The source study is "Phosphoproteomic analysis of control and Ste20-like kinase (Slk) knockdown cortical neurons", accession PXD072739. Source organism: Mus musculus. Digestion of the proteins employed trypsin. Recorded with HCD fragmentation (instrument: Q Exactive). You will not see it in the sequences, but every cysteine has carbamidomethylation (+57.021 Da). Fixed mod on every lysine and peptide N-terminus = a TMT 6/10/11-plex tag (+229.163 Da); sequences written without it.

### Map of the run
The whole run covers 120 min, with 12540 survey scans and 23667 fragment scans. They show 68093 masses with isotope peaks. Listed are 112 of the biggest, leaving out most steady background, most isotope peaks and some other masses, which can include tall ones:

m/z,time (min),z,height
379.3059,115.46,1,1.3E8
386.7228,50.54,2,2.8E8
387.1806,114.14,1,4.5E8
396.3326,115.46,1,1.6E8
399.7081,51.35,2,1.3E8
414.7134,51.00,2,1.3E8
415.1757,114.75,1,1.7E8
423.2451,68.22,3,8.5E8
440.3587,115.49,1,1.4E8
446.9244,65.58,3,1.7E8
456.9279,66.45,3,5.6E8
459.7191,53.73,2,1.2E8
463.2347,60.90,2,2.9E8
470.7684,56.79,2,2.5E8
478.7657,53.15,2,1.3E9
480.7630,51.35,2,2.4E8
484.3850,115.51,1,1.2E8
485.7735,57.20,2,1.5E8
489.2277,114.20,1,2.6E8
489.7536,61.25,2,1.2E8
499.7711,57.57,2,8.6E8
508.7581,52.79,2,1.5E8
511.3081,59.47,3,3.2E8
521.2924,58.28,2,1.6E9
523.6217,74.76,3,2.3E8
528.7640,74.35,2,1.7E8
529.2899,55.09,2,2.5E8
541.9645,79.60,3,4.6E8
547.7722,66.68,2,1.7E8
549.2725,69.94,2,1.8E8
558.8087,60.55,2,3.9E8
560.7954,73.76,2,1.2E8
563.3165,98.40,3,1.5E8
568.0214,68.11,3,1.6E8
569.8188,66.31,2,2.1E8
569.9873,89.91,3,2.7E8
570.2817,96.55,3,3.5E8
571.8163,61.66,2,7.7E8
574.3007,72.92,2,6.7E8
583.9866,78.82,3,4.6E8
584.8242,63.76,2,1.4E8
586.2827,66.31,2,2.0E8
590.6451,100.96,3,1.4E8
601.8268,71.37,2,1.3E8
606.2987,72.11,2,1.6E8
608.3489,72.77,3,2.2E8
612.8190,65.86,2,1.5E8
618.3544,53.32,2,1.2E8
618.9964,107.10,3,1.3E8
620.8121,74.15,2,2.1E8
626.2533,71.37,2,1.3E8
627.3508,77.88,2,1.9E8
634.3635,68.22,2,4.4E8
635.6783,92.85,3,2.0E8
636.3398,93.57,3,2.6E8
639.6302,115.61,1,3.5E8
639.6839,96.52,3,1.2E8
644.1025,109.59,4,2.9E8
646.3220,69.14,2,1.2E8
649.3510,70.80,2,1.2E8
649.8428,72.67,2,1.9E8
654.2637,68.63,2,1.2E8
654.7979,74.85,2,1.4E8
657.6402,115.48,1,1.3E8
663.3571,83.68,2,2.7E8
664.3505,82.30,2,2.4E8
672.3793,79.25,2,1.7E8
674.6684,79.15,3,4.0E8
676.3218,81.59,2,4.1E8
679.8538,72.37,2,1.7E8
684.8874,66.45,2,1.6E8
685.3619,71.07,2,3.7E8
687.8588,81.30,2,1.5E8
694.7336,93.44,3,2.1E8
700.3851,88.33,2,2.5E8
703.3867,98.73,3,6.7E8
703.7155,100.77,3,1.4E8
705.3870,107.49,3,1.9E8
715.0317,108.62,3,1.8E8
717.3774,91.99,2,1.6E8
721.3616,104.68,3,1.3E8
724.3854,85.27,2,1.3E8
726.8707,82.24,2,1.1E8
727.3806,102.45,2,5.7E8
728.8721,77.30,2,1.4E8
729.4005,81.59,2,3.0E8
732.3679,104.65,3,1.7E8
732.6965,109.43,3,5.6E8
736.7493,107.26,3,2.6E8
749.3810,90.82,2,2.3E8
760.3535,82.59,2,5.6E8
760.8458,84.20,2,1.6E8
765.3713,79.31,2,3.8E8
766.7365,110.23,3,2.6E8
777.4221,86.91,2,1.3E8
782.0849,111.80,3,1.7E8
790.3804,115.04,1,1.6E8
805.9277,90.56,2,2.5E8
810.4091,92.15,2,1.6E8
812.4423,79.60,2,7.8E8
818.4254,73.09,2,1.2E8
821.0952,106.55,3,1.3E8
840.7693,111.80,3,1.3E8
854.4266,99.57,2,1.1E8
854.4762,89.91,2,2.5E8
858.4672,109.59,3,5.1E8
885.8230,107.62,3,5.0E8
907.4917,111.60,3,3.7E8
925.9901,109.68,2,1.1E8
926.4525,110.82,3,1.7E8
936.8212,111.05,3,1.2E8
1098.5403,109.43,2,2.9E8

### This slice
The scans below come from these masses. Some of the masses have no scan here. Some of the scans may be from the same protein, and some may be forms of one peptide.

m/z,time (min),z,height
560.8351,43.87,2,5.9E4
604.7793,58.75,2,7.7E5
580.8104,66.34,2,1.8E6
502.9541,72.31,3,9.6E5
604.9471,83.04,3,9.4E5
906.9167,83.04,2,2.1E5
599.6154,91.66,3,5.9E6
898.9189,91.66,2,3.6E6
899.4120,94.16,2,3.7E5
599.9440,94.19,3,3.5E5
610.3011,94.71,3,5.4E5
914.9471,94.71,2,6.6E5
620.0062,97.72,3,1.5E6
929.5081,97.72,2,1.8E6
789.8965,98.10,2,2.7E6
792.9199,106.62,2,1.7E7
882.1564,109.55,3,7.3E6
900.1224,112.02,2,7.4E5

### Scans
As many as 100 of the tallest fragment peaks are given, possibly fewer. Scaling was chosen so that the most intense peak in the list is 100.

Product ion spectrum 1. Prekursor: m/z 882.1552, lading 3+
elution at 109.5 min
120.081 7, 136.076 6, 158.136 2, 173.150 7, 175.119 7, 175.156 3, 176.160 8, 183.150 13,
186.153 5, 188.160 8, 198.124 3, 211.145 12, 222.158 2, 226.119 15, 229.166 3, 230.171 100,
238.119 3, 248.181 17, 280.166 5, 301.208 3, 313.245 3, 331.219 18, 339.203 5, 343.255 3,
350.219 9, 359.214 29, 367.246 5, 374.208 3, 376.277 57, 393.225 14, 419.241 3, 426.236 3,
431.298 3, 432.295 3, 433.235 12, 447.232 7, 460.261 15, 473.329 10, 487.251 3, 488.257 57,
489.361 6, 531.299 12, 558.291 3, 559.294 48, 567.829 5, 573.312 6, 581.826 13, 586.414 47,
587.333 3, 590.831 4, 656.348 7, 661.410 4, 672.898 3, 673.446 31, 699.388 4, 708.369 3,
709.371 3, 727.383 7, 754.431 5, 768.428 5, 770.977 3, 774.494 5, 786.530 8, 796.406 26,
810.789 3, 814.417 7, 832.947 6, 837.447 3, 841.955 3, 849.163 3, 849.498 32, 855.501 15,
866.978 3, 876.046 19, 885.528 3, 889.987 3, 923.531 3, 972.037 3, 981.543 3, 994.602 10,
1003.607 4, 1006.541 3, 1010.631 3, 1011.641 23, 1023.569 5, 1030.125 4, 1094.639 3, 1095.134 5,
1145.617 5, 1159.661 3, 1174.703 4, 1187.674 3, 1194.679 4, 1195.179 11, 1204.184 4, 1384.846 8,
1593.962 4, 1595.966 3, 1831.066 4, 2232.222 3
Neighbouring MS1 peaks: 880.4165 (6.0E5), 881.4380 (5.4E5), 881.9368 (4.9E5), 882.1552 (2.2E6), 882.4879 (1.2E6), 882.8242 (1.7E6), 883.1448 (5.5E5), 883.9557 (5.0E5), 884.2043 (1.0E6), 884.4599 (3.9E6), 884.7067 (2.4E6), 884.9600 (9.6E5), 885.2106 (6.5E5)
Match: EEAPAS[Phospho]PLRPLYPQISPLK
Match probability: 0.99
Fragment assignments: 230.17 (intact tag) | 488.26 (b2) | 376.28 (y1) | 559.29 (b3) | 586.41 (y3) | 849.50 (precursor-H3PO4³⁺) | 673.45 (y4) | 359.21 (b1) | 796.41 (b6-H3PO4) | 1011.64 (y7) | 876.05 (y13²⁺) | 331.22 (a1) | 460.26 (a2) | 226.12 (int PQ) | 183.15 (int PL-CO) | 581.83 (b9-H3PO4²⁺) | 211.15 (int PL) | 531.30 (a3) | 786.53 (y5) | 1384.85 (y10) | 727.38 (b5) | 656.35 (b4) | 489.36 (y2) | 136.08 (Y immonium) | 1095.13 (y18-H3PO4²⁺ iso1) | 339.20 (int PQI) | 367.25 (int PLR) | 768.43 (b12-H3PO4²⁺) | 1030.13 (y17-H3PO4²⁺) | 699.39 (a5) | 1174.70 (y8) | 1094.64 (y18-H3PO4²⁺) | 374.21 (int PLY) | 770.98 (y11²⁺) | 709.37 (b5-H2O) | 1006.54 (b8-H3PO4) | 426.24 (int PQIS) | 198.12 (int PQ-CO)

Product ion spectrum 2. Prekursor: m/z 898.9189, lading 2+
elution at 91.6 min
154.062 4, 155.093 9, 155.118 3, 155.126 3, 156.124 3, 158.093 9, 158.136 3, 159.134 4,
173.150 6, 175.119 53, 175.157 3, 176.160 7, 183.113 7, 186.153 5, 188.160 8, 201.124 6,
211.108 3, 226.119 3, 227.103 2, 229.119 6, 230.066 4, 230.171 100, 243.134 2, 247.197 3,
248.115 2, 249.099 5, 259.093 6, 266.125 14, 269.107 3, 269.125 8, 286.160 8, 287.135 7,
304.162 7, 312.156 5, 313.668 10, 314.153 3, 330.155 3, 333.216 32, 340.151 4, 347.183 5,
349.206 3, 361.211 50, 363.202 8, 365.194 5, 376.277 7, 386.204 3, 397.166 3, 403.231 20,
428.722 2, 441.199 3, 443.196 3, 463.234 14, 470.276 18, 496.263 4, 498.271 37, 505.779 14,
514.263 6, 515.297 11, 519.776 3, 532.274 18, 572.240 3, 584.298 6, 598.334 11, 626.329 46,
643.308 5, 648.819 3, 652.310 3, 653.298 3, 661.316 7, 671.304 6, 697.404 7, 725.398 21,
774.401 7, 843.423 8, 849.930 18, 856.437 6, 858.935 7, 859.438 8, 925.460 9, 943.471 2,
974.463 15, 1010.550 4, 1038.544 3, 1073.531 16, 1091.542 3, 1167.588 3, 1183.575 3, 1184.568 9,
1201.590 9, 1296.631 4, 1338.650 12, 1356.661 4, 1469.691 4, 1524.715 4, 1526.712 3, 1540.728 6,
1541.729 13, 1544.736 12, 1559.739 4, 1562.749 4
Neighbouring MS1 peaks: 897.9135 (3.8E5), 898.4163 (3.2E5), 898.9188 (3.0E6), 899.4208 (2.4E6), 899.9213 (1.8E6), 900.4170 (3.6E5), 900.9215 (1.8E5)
Match: MHQVMS[Phospho]IEEVER
Match probability: 0.99
Fragment assignments: 230.17 (intact tag) | 175.12 (y1) | 361.21 (b1) | 626.33 (b3) | 498.27 (b2) | 333.22 (a1) | 725.40 (b4) | 403.23 (y3) | 532.27 (y4) | 470.28 (a2) | 849.93 (precursor-H3PO4²⁺) | 1073.53 (y9-H3PO4) | 974.46 (y8-H3PO4) | 463.23 (b6-H3PO4²⁺) | 266.13 (int HQ) | 1338.65 (y11-H3PO4) | 598.33 (a3) | 1201.59 (y10-H3PO4) | 158.09 (y1-NH3) | 925.46 (b6-H3PO4) | 843.42 (y7-H3PO4) | 287.14 (y2-NH3) | 661.32 (y5) | 774.40 (y6) | 304.16 (y2) | 697.40 (a4) | 201.12 (int EV-CO) | 229.12 (int EV) | 856.44 (b5) | 584.30 (b8-H3PO4²⁺) | 259.09 (int EE) | 514.26 (y4-H2O) | 365.19 (int HQV) | 643.31 (y5-H2O) | 1296.63 (b9-H3PO4) | 519.78 (b7-H3PO4²⁺) | 648.82 (b9-H3PO4²⁺) | 211.11 (int EV-H2O) | 1167.59 (b8-H3PO4) | 1038.54 (b7-H3PO4) | 386.20 (y3-NH3) | 243.13 (int IE)

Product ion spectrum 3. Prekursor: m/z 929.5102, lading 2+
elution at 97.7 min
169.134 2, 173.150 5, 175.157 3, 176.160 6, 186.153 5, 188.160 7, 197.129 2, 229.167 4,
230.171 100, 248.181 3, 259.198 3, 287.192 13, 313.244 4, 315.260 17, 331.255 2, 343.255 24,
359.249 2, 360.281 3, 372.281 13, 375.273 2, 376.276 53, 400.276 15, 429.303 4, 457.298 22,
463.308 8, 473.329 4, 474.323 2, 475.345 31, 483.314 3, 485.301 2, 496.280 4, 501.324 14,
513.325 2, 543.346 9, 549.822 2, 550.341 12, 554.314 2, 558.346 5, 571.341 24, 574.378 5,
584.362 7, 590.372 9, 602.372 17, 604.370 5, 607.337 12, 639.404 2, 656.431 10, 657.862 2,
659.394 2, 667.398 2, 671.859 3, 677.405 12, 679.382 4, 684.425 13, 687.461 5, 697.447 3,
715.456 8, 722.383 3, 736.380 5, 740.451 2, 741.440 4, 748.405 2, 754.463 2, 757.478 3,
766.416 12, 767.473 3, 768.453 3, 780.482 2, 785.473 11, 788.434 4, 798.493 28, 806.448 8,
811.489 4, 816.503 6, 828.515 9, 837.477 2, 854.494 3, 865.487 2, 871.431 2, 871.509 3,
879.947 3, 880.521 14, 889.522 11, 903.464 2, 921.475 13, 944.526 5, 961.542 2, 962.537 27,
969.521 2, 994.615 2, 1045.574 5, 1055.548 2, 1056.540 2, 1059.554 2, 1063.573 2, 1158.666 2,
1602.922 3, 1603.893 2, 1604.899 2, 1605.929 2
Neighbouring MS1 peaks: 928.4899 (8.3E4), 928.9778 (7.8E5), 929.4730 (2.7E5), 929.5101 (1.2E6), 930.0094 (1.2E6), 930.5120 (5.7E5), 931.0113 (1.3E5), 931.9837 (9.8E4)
Match: GLTTLT[Phospho]PVSESSK
Match probability: 0.90
Fragment assignments: 230.17 (intact tag) | 376.28 (y1) | 798.49 (b6-H3PO4) | 962.54 (y7) | 602.37 (b4) | 400.28 (b2) | 501.32 (b3) | 880.52 (precursor-H3PO4²⁺) | 287.19 (b1) | 372.28 (a2) | 550.34 (y3) | 766.42 (y5) | 715.46 (b5) | 463.31 (y2) | 584.36 (b4-H2O) | 687.46 (a5) | 1045.57 (y8-H3PO4) | 574.38 (a4) | 944.53 (y7-H2O) | 473.33 (a3) | 679.38 (y4) | 697.45 (b5-H2O) | 259.20 (a1) | 483.31 (b3-H2O) | 748.41 (y5-H2O) | 359.25 (y1-NH3) | 865.49 (y6) | 1158.67 (y9-H3PO4) | 994.62 (b8-H3PO4)

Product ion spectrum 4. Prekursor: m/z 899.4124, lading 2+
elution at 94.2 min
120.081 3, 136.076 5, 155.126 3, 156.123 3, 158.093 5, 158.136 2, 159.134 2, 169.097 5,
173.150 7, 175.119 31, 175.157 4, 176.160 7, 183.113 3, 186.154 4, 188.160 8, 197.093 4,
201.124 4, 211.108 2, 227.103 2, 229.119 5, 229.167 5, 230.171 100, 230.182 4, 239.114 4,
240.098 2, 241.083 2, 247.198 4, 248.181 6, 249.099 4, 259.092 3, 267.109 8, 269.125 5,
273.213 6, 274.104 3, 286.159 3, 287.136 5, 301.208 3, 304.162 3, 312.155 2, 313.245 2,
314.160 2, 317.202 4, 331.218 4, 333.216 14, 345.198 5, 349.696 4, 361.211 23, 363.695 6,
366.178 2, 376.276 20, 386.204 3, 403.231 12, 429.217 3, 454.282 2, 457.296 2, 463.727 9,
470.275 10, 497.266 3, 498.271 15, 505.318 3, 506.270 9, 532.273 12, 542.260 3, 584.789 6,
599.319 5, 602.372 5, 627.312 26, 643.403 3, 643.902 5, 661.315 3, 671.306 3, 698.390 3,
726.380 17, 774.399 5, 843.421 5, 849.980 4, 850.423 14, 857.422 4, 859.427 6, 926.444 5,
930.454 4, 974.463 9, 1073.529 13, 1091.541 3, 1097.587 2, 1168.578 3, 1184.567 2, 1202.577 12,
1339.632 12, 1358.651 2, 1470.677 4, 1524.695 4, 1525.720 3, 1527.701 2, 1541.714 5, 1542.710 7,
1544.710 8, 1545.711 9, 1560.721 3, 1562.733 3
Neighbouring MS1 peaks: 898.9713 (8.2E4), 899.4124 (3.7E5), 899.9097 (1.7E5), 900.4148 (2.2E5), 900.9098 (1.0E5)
Compared with scan 2, the neutral mass is about 0.99 Da heavier. Shared peaks include scan 2's b1, b2, y1, y2, y3, y4, y5 and y6. Shifted by that mass: scan 2's b3 to 627.31, b4 to 726.38, b5 to 857.42.
Match: MHQ[Deamidated]VMS[Phospho]IEEVER
Match probability: 0.90
Fragment assignments: 230.17 (intact tag) | 175.12 (y1) | 627.31 (b3) | 361.21 (b1) | 726.38 (b4) | 498.27 (b2) | 850.42 (precursor-H3PO4²⁺) | 333.22 (a1) | 1073.53 (y9-H3PO4) | 403.23 (y3) | 1339.63 (y11-H3PO4) | 532.27 (y4) | 1202.58 (y10-H3PO4) | 470.28 (a2) | 974.46 (y8-H3PO4) | 463.73 (b6-H3PO4²⁺) | 267.11 (int HQ[Deamidated]) | 584.79 (b8-H3PO4²⁺) | 926.44 (b6-H3PO4) | 599.32 (a3) | 158.09 (y1-NH3) | 774.40 (y6) | 287.14 (y2-NH3) | 843.42 (y7-H3PO4) | 229.12 (int Q[Deamidated]V) | 239.11 (int HQ[Deamidated]-CO) | 201.12 (int Q[Deamidated]V-CO) | 857.42 (b5) | 1525.72 (b11-H3PO4) | 1168.58 (b8-H3PO4) | 661.32 (y5) | 698.39 (a4) | 259.09 (int EE) | 386.20 (y3-NH3) | 304.16 (y2) | 241.08 (int EE-H2O) | 366.18 (int HQ[Deamidated]V)

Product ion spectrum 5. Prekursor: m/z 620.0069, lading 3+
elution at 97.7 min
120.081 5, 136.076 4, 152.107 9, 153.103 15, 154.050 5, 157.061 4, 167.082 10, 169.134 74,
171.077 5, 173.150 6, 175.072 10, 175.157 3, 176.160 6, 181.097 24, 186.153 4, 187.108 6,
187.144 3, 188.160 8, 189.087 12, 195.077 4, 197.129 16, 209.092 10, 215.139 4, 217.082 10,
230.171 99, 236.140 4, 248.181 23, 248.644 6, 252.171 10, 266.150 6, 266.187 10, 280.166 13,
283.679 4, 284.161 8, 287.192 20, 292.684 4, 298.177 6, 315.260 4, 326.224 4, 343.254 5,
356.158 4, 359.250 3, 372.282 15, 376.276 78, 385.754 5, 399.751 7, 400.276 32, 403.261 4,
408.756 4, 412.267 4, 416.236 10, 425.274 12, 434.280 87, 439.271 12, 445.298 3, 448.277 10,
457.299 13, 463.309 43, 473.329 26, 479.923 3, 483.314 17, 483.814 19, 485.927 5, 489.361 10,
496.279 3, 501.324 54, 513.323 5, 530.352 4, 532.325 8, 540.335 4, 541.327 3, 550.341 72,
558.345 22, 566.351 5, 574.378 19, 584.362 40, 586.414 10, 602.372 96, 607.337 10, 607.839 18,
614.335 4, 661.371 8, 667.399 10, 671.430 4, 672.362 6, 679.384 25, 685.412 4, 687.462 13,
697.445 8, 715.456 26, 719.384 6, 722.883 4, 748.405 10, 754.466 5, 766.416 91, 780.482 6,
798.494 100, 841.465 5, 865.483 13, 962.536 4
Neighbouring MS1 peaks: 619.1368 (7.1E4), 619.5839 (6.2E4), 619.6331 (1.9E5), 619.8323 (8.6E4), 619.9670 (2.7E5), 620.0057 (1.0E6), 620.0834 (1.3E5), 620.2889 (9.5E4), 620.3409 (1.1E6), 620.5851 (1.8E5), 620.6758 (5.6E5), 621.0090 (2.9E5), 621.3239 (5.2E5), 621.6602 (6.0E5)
Same neutral mass as scan 3, in a different charge state and at about the same time. The peaks in common include scan 3's b5, y1, y2, y3, y4, y5, y6 and y7.
Match: GLTTLT[Phospho]PVSESSK
Match probability: 0.99
Fragment assignments: 798.49 (b6-H3PO4) | 230.17 (intact tag) | 602.37 (b4) | 766.42 (y5) | 376.28 (y1) | 169.13 (int PV-CO) | 550.34 (y3) | 501.32 (b3) | 463.31 (y2) | 584.36 (b4-H2O) | 400.28 (b2) | 473.33 (a3) | 715.46 (b5) | 679.38 (y4) | 287.19 (b1) | 574.38 (a4) | 483.31 (b3-H2O) | 197.13 (int PV) | 372.28 (a2) | 865.48 (y6) | 687.46 (a5) | 189.09 (int SE-CO) | 217.08 (int SE) | 175.07 (int SS) | 748.41 (y5-H2O) | 532.33 (y3-H2O) | 697.45 (b5-H2O) | 284.16 (int PVS) | 661.37 (y4-H2O) | 266.15 (int PVS-H2O) | 187.11 (int VS) | 614.34 (precursor-NH3³⁺) | 157.06 (int SS-H2O) | 962.54 (y7) | 215.14 (int LT) | 359.25 (y1-NH3) | 187.14 (int LT-CO) | 445.30 (y2-H2O)

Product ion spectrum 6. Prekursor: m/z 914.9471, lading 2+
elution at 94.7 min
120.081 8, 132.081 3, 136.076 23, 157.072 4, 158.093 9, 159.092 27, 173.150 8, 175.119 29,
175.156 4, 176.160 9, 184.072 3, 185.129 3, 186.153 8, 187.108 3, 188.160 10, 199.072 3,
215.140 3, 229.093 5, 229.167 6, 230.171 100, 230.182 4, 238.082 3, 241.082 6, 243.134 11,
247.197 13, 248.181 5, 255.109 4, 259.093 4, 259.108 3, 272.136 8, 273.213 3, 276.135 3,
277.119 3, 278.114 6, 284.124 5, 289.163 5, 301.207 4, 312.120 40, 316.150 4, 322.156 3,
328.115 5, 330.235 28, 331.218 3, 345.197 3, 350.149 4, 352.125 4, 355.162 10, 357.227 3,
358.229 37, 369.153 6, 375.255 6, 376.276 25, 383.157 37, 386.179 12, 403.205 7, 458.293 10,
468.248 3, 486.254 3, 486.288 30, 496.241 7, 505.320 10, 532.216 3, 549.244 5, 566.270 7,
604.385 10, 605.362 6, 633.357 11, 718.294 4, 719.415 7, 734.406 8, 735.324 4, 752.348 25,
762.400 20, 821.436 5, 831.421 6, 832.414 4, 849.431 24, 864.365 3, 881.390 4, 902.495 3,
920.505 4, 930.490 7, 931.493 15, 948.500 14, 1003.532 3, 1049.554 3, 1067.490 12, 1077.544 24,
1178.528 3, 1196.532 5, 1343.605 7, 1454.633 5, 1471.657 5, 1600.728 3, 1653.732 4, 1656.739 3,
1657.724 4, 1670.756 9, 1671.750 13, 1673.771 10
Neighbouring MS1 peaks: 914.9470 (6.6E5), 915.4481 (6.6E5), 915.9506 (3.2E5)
Match: QQFESVEWYNNR
Match probability: 0.99
Fragment assignments: 230.17 (intact tag) | 358.23 (b1) | 486.29 (b2) | 175.12 (y1) | 330.24 (a1) | 159.09 (W immonium) | 752.35 (y5) | 1077.54 (b7) | 849.43 (b5) | 136.08 (Y immonium) | 762.40 (b4) | 948.50 (b6) | 386.18 (y3-NH3) | 1067.49 (y8) | 633.36 (b3) | 458.29 (a2) | 158.09 (y1-NH3) | 734.41 (a4) | 120.08 (F immonium) | 272.14 (y2-NH3) | 930.49 (b6-H2O) | 566.27 (y4) | 1343.61 (y10) | 403.21 (y3) | 605.36 (a3) | 831.42 (b5-H2O) | 278.11 (int YN) | 1471.66 (y11) | 821.44 (a5) | 549.24 (y4-NH3) | 289.16 (y2) | 229.09 (int NN) | 1196.53 (y9) | 1454.63 (y11-NH3) | 920.51 (a6) | 735.32 (y5-NH3) | 881.39 (y6) | 350.15 (int WY) | 316.15 (int ESV) | 187.11 (int SV) | 322.16 (int WY-CO) | 864.37 (y6-NH3) | 277.12 (int FE) | 259.11 (int FE-H2O) | 1049.55 (a7) | 1178.53 (y9-H2O) | 276.14 (int QF)

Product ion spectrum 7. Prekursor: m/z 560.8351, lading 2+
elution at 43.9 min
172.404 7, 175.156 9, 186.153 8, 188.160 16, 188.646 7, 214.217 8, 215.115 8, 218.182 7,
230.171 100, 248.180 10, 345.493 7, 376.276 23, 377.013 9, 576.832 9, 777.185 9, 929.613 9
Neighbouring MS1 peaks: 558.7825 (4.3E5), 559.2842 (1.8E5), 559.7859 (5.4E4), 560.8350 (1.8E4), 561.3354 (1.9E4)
Match: no peptide assigned

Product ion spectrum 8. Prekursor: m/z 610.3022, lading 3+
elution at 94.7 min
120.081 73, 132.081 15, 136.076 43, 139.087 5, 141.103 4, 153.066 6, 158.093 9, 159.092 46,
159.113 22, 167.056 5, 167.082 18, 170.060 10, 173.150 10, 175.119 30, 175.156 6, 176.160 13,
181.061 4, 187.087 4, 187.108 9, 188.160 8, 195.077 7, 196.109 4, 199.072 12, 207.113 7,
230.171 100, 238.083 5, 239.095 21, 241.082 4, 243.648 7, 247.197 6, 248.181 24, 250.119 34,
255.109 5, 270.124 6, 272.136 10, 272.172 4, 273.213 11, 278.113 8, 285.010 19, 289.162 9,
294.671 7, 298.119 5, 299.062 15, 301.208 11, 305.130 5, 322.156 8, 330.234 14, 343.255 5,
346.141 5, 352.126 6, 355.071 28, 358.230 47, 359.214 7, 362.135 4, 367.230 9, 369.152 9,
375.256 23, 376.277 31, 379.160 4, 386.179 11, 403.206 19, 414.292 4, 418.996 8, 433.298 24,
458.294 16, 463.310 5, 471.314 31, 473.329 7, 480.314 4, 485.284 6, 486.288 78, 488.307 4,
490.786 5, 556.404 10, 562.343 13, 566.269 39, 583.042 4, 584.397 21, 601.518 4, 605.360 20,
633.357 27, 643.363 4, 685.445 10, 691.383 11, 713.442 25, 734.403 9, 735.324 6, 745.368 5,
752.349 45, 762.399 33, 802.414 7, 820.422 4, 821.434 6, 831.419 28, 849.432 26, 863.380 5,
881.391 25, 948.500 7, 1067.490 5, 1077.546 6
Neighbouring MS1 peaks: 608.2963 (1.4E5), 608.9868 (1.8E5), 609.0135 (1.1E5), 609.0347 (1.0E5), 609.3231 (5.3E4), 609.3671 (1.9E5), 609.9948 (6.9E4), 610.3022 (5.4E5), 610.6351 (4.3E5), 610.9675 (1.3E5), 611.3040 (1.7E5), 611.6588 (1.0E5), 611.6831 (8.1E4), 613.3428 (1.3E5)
The same neutral mass as scan 6, in a different charge state and at about the same time. The peaks in common include scan 6's b7, y1, y2, y3, y4, y5, y6 and y8.
Match: QQFESVEWYNNR
Match probability: 0.99
Fragment assignments: 230.17 (intact tag) | 486.29 (b2) | 120.08 (F immonium) | 358.23 (b1) | 159.09 (W immonium) | 752.35 (y5) | 136.08 (Y immonium) | 566.27 (y4) | 250.12 (int YN-CO) | 762.40 (b4) | 175.12 (y1) | 831.42 (b5-H2O) | 633.36 (b3) | 849.43 (b5) | 881.39 (y6) | 159.11 (int SV-CO) | 605.36 (a3) | 403.21 (y3) | 458.29 (a2) | 330.23 (a1) | 386.18 (y3-NH3) | 272.14 (y2-NH3) | 734.40 (a4) | 158.09 (y1-NH3) | 289.16 (y2) | 187.11 (int SV) | 278.11 (int YN) | 948.50 (b6) | 821.43 (a5) | 735.32 (y5-NH3) | 1077.55 (b7) | 745.37 (b4-NH3) | 1067.49 (y8) | 863.38 (y6-H2O)

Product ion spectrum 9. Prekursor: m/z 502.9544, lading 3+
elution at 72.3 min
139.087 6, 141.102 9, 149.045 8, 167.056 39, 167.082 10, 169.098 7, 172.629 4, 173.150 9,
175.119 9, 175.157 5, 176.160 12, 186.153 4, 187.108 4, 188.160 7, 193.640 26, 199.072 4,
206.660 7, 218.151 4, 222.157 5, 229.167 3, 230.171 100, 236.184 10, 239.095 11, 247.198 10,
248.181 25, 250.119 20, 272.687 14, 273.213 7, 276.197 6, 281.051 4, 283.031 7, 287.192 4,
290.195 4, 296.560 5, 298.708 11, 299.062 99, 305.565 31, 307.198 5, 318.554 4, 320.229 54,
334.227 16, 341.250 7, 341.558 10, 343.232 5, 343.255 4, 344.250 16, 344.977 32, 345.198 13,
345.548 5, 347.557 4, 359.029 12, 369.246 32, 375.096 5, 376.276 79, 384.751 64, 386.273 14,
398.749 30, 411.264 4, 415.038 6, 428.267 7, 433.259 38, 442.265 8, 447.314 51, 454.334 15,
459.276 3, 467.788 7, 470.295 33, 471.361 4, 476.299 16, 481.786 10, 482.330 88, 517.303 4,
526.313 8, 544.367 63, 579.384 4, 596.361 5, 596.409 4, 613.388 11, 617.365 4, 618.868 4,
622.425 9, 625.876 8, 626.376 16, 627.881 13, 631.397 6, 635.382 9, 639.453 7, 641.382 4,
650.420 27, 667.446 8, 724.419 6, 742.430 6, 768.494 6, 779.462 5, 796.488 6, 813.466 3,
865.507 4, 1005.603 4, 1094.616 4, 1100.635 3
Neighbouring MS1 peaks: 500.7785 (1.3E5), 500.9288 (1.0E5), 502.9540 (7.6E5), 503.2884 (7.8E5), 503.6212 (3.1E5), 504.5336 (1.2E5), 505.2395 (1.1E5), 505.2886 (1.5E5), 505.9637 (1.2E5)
Match: RLPAES[Phospho]PAK
Match probability: 0.99
Fragment assignments: 230.17 (intact tag) | 482.33 (b2-NH3) | 376.28 (y1) | 544.37 (y3) | 447.31 (y2) | 433.26 (b6-H3PO4²⁺) | 470.30 (precursor-H3PO4³⁺) | 398.75 (b5²⁺) | 650.42 (b4-NH3) | 193.64 (b1²⁺) | 334.23 (b4²⁺) | 386.27 (b1) | 272.69 (y3²⁺) | 613.39 (y4-H3PO4) | 298.71 (b3²⁺) | 481.79 (b7-H3PO4²⁺) | 667.45 (b4) | 639.45 (a4) | 742.43 (y5-H3PO4) | 768.49 (a5) | 796.49 (b5) | 779.46 (b5-NH3) | 307.20 (y4-H3PO4²⁺) | 579.38 (b3-NH3) | 596.41 (b3) | 517.30 (b8-H3PO4²⁺) | 865.51 (b6-H3PO4) | 290.20 (b3-NH3²⁺) | 471.36 (a2) | 813.47 (y6-H3PO4)

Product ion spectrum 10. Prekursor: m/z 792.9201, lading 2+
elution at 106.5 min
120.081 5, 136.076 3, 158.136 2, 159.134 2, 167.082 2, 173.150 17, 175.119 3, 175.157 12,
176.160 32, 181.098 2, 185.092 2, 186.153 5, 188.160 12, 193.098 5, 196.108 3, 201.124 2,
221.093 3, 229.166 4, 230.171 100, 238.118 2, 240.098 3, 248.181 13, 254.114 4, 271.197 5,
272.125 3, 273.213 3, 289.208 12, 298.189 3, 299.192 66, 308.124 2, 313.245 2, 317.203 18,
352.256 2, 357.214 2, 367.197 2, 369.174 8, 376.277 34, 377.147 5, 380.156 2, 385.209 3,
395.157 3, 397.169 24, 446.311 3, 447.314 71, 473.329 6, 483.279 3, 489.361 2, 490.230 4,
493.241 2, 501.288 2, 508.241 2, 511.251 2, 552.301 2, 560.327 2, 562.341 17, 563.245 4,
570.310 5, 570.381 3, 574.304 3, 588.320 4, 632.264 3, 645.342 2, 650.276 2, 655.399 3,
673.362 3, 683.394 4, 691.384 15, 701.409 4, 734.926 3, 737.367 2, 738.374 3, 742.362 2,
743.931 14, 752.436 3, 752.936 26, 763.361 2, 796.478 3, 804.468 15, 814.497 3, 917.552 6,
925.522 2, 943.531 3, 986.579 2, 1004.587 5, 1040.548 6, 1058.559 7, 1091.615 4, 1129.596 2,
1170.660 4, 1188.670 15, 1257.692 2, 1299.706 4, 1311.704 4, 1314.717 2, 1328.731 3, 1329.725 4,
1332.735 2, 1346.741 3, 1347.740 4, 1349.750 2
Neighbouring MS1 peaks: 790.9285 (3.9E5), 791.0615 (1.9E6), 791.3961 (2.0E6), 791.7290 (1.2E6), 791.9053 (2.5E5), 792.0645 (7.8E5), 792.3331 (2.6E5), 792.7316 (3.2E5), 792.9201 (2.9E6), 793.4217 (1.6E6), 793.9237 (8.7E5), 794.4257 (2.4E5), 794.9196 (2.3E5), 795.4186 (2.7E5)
Match: S[Phospho]PSSLLEDAK
Match probability: 0.99
Fragment assignments: 230.17 (intact tag) | 447.31 (y2) | 376.28 (y1) | 397.17 (b1) | 562.34 (y3) | 804.47 (y5) | 691.38 (y4) | 1188.67 (y9) | 743.93 (precursor-H3PO4²⁺) | 369.17 (a1) | 1040.55 (b8-H3PO4) | 917.55 (y6) | 1004.59 (y7) | 570.31 (b4-H3PO4) | 683.39 (b5-H3PO4) | 1091.62 (y8) | 563.25 (b3-H2O) | 1170.66 (y9-H2O) | 254.11 (int PSS-H2O) | 483.28 (b3-H3PO4) | 385.21 (int PSSL) | 272.13 (int PSS) | 796.48 (b6-H3PO4) | 763.36 (b5-H2O) | 650.28 (b4-H2O) | 925.52 (b7-H3PO4) | 986.58 (y7-H2O)

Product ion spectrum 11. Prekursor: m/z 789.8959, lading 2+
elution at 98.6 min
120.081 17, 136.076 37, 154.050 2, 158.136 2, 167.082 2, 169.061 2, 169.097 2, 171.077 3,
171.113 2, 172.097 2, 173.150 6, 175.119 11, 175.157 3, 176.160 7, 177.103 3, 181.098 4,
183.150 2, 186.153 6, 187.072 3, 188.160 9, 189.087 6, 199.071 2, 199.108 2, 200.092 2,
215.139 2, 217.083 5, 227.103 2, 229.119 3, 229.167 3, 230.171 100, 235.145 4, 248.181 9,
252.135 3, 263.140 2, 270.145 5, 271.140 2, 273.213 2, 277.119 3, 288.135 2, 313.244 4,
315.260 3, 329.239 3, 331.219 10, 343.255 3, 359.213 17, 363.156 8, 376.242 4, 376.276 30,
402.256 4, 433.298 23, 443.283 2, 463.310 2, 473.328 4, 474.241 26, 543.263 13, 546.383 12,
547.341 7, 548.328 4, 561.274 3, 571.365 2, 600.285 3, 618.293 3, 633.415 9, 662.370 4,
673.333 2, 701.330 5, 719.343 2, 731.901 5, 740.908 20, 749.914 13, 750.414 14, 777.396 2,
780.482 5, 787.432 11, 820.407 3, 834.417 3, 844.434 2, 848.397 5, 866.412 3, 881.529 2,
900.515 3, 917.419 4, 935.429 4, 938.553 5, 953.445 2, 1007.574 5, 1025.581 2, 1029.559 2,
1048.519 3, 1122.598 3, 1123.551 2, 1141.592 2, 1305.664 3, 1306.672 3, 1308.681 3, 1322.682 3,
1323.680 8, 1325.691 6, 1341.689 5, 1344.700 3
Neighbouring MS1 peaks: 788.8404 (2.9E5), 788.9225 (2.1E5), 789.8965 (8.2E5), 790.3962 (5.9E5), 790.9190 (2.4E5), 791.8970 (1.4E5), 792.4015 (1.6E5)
Match: EDS[Phospho]GTFSLGK
Match probability: 0.70
Competing matches: EDSGT[Phospho]FSLGK, 0.25
Same sequence; the site is what is uncertain.
Fragment assignments (first sequence): 230.17 (intact tag) | 376.28 (y1) | 474.24 (b2) | 433.30 (y2) | 740.91 (precursor-H3PO4²⁺) | 120.08 (F immonium) | 359.21 (b1) | 543.26 (b3-H3PO4) | 546.38 (y3) | 331.22 (a1) | 633.42 (y4) | 938.55 (y7) | 848.40 (b6-H3PO4) | 780.48 (y5) | 701.33 (b5-H3PO4) | 1007.57 (y8-H3PO4) | 935.43 (b7-H3PO4) | 1122.60 (y9-H3PO4) | 600.29 (b4-H3PO4) | 1048.52 (b8-H3PO4) | 881.53 (y6)

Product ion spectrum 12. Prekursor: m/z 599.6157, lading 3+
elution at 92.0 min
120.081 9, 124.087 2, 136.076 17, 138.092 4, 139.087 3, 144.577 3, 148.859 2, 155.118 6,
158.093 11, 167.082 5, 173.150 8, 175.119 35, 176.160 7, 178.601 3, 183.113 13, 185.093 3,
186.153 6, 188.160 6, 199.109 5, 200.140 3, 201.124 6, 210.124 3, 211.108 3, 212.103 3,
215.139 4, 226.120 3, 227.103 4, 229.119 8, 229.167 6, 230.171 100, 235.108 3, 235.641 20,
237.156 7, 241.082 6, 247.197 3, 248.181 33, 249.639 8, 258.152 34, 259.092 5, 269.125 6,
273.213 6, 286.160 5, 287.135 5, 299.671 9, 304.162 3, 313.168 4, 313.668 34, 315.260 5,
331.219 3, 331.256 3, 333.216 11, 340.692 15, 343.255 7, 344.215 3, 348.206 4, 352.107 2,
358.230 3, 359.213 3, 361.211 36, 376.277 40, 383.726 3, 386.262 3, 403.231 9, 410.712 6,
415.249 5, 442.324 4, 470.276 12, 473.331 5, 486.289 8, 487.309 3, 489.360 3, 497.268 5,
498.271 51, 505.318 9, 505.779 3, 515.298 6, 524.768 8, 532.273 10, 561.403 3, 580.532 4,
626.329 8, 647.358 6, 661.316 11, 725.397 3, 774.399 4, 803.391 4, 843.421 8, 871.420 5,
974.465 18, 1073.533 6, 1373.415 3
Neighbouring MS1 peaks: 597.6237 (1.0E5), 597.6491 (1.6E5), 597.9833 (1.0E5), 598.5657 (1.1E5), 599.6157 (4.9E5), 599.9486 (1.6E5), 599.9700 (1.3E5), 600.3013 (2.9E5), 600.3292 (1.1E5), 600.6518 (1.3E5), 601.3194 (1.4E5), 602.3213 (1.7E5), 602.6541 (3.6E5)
The same neutral mass as scan 2, at another charge and at about the same time. Shared peaks include that scan's b3, b4, y1, y2, y3, y4, y5 and y6.
Match: MHQVMS[Phospho]IEEVER
Match probability: 0.99
Fragment assignments: 230.17 (intact tag) | 498.27 (b2) | 361.21 (b1) | 175.12 (y1) | 313.67 (b3²⁺) | 974.47 (y8-H3PO4) | 470.28 (a2) | 333.22 (a1) | 661.32 (y5) | 158.09 (y1-NH3) | 532.27 (y4) | 403.23 (y3) | 626.33 (b3) | 843.42 (y7-H3PO4) | 249.64 (b2²⁺) | 1073.53 (y9-H3PO4) | 287.14 (y2-NH3) | 774.40 (y6) | 304.16 (y2) | 725.40 (b4)

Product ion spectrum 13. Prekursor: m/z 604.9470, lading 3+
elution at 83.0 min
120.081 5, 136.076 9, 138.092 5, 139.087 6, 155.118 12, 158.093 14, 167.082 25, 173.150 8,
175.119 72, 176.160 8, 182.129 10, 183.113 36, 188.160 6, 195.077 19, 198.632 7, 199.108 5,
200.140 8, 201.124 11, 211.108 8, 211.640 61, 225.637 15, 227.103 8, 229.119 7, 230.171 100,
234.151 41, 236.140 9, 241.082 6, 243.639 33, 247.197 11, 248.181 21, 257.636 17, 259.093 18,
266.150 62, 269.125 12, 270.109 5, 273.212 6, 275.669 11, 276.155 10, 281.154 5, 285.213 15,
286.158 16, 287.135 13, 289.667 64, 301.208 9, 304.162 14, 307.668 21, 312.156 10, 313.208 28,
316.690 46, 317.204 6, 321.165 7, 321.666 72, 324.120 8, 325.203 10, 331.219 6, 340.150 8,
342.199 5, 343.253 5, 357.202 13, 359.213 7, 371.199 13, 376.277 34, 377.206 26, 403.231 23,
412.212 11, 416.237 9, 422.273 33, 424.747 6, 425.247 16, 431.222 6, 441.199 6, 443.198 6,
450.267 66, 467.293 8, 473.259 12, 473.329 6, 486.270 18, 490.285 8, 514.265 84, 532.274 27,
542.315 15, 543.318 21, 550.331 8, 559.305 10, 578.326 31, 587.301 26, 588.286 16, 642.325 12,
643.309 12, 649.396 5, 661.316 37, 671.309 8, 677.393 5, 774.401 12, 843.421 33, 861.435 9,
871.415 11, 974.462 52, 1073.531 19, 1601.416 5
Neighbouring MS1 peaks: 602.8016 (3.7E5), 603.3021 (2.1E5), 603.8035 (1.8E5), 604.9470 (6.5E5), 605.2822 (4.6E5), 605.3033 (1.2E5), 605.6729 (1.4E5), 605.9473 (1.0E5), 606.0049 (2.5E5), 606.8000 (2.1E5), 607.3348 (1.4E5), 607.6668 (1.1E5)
Relative to scan 12, this peptide measures about 15.99 Da heavier. The peaks in common include that scan's y1, y2, y3, y4, y5 and y6. Shifted by that mass, divided by the ion's charge: scan 12's b1 to 377.21, b2 to 514.27, b2²⁺ to 257.64, b3 to 642.33, b3²⁺ to 321.67.
Match: M[Oxidation]HQVMS[Phospho]IEEVER
Match probability: 0.99
Fragment assignments: 230.17 (intact tag) | 514.27 (b2) | 175.12 (y1) | 321.67 (b3²⁺) | 450.27 (b2-CH4SO) | 974.46 (y8-H3PO4) | 661.32 (y5) | 843.42 (y7-H3PO4) | 578.33 (b3-CH4SO) | 532.27 (y4) | 377.21 (b1) | 403.23 (y3) | 1073.53 (y9-H3PO4) | 486.27 (a2) | 257.64 (b2²⁺) | 158.09 (y1-NH3) | 304.16 (y2) | 371.20 (b4²⁺) | 287.14 (y2-NH3) | 642.33 (b3) | 643.31 (y5-H2O) | 774.40 (y6) | 677.39 (b4-CH4SO)

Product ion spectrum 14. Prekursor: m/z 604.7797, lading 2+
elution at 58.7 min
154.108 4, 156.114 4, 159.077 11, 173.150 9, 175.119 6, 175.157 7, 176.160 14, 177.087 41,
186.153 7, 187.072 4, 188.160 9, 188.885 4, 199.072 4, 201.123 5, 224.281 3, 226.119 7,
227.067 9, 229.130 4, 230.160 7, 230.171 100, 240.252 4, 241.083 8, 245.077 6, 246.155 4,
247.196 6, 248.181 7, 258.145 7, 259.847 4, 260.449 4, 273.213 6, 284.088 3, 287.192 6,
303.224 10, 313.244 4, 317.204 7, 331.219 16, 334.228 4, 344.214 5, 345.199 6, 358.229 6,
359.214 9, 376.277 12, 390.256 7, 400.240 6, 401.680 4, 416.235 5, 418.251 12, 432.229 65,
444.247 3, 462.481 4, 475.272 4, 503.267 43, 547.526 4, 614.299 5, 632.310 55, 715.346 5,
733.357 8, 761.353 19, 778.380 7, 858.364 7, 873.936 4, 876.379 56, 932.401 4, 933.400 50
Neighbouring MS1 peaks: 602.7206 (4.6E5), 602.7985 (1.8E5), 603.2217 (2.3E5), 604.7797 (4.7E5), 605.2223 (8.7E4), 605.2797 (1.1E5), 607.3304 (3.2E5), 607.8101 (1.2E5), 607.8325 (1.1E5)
Match: SDAEEDGVTG
Match probability: 0.99
Fragment assignments: 230.17 (intact tag) | 432.23 (b2) | 876.38 (b6) | 632.31 (b4) | 933.40 (b7) | 503.27 (b3) | 177.09 (y2) | 761.35 (b5) | 159.08 (y2-H2O) | 227.07 (int ED-H2O) | 733.36 (a5) | 317.20 (b1) | 858.36 (b6-H2O) | 258.15 (y3-H2O) | 245.08 (int ED) | 614.30 (b4-H2O) | 201.12 (int VT) | 475.27 (a3) | 187.07 (int DA)

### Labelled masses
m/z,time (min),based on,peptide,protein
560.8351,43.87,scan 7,unlabelled,-
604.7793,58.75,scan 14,SDAEEDGVTG,Canx
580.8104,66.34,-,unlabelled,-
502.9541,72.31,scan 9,RLPAES[Phospho]PAK,Dicer1
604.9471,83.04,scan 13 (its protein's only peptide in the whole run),M[Oxidation]HQVMS[Phospho]IEEVER,Chmp6 (rests on one peptide)
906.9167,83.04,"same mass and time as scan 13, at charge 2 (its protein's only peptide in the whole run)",M[Oxidation]HQVMS[Phospho]IEEVER,Chmp6 (rests on one peptide)
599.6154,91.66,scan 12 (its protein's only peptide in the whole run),MHQVMS[Phospho]IEEVER,Chmp6 (rests on one peptide)
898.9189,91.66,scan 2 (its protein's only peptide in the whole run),MHQVMS[Phospho]IEEVER,Chmp6 (rests on one peptide)
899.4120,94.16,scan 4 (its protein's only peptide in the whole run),MHQ[Deamidated]VMS[Phospho]IEEVER,Chmp6 (rests on one peptide)
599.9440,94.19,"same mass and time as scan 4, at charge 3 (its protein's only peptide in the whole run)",MHQ[Deamidated]VMS[Phospho]IEEVER,Chmp6 (rests on one peptide)
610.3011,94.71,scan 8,QQFESVEWYNNR,Dicer1
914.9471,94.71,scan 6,QQFESVEWYNNR,Dicer1
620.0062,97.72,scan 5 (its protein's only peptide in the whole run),GLTTLT[Phospho]PVSESSK,Slc6a8 (rests on one peptide)
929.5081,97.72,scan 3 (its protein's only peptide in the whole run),GLTTLT[Phospho]PVSESSK,Slc6a8 (rests on one peptide)
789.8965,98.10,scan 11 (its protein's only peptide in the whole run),EDS[Phospho]GTFSLGK (site uncertain),Prkra (rests on one peptide)
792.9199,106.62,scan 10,S[Phospho]PSSLLEDAK,Abl2
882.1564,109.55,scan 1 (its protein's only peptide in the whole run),EEAPAS[Phospho]PLRPLYPQISPLK,Foxk1 (rests on one peptide)
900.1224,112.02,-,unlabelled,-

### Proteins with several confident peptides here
- Scans 6, 8 and 9: 2 peptides of Endoribonuclease Dicer (Dicer1, Q8R418). These scans cover residues 393-404 and 1155-1163 of its 1916 residues.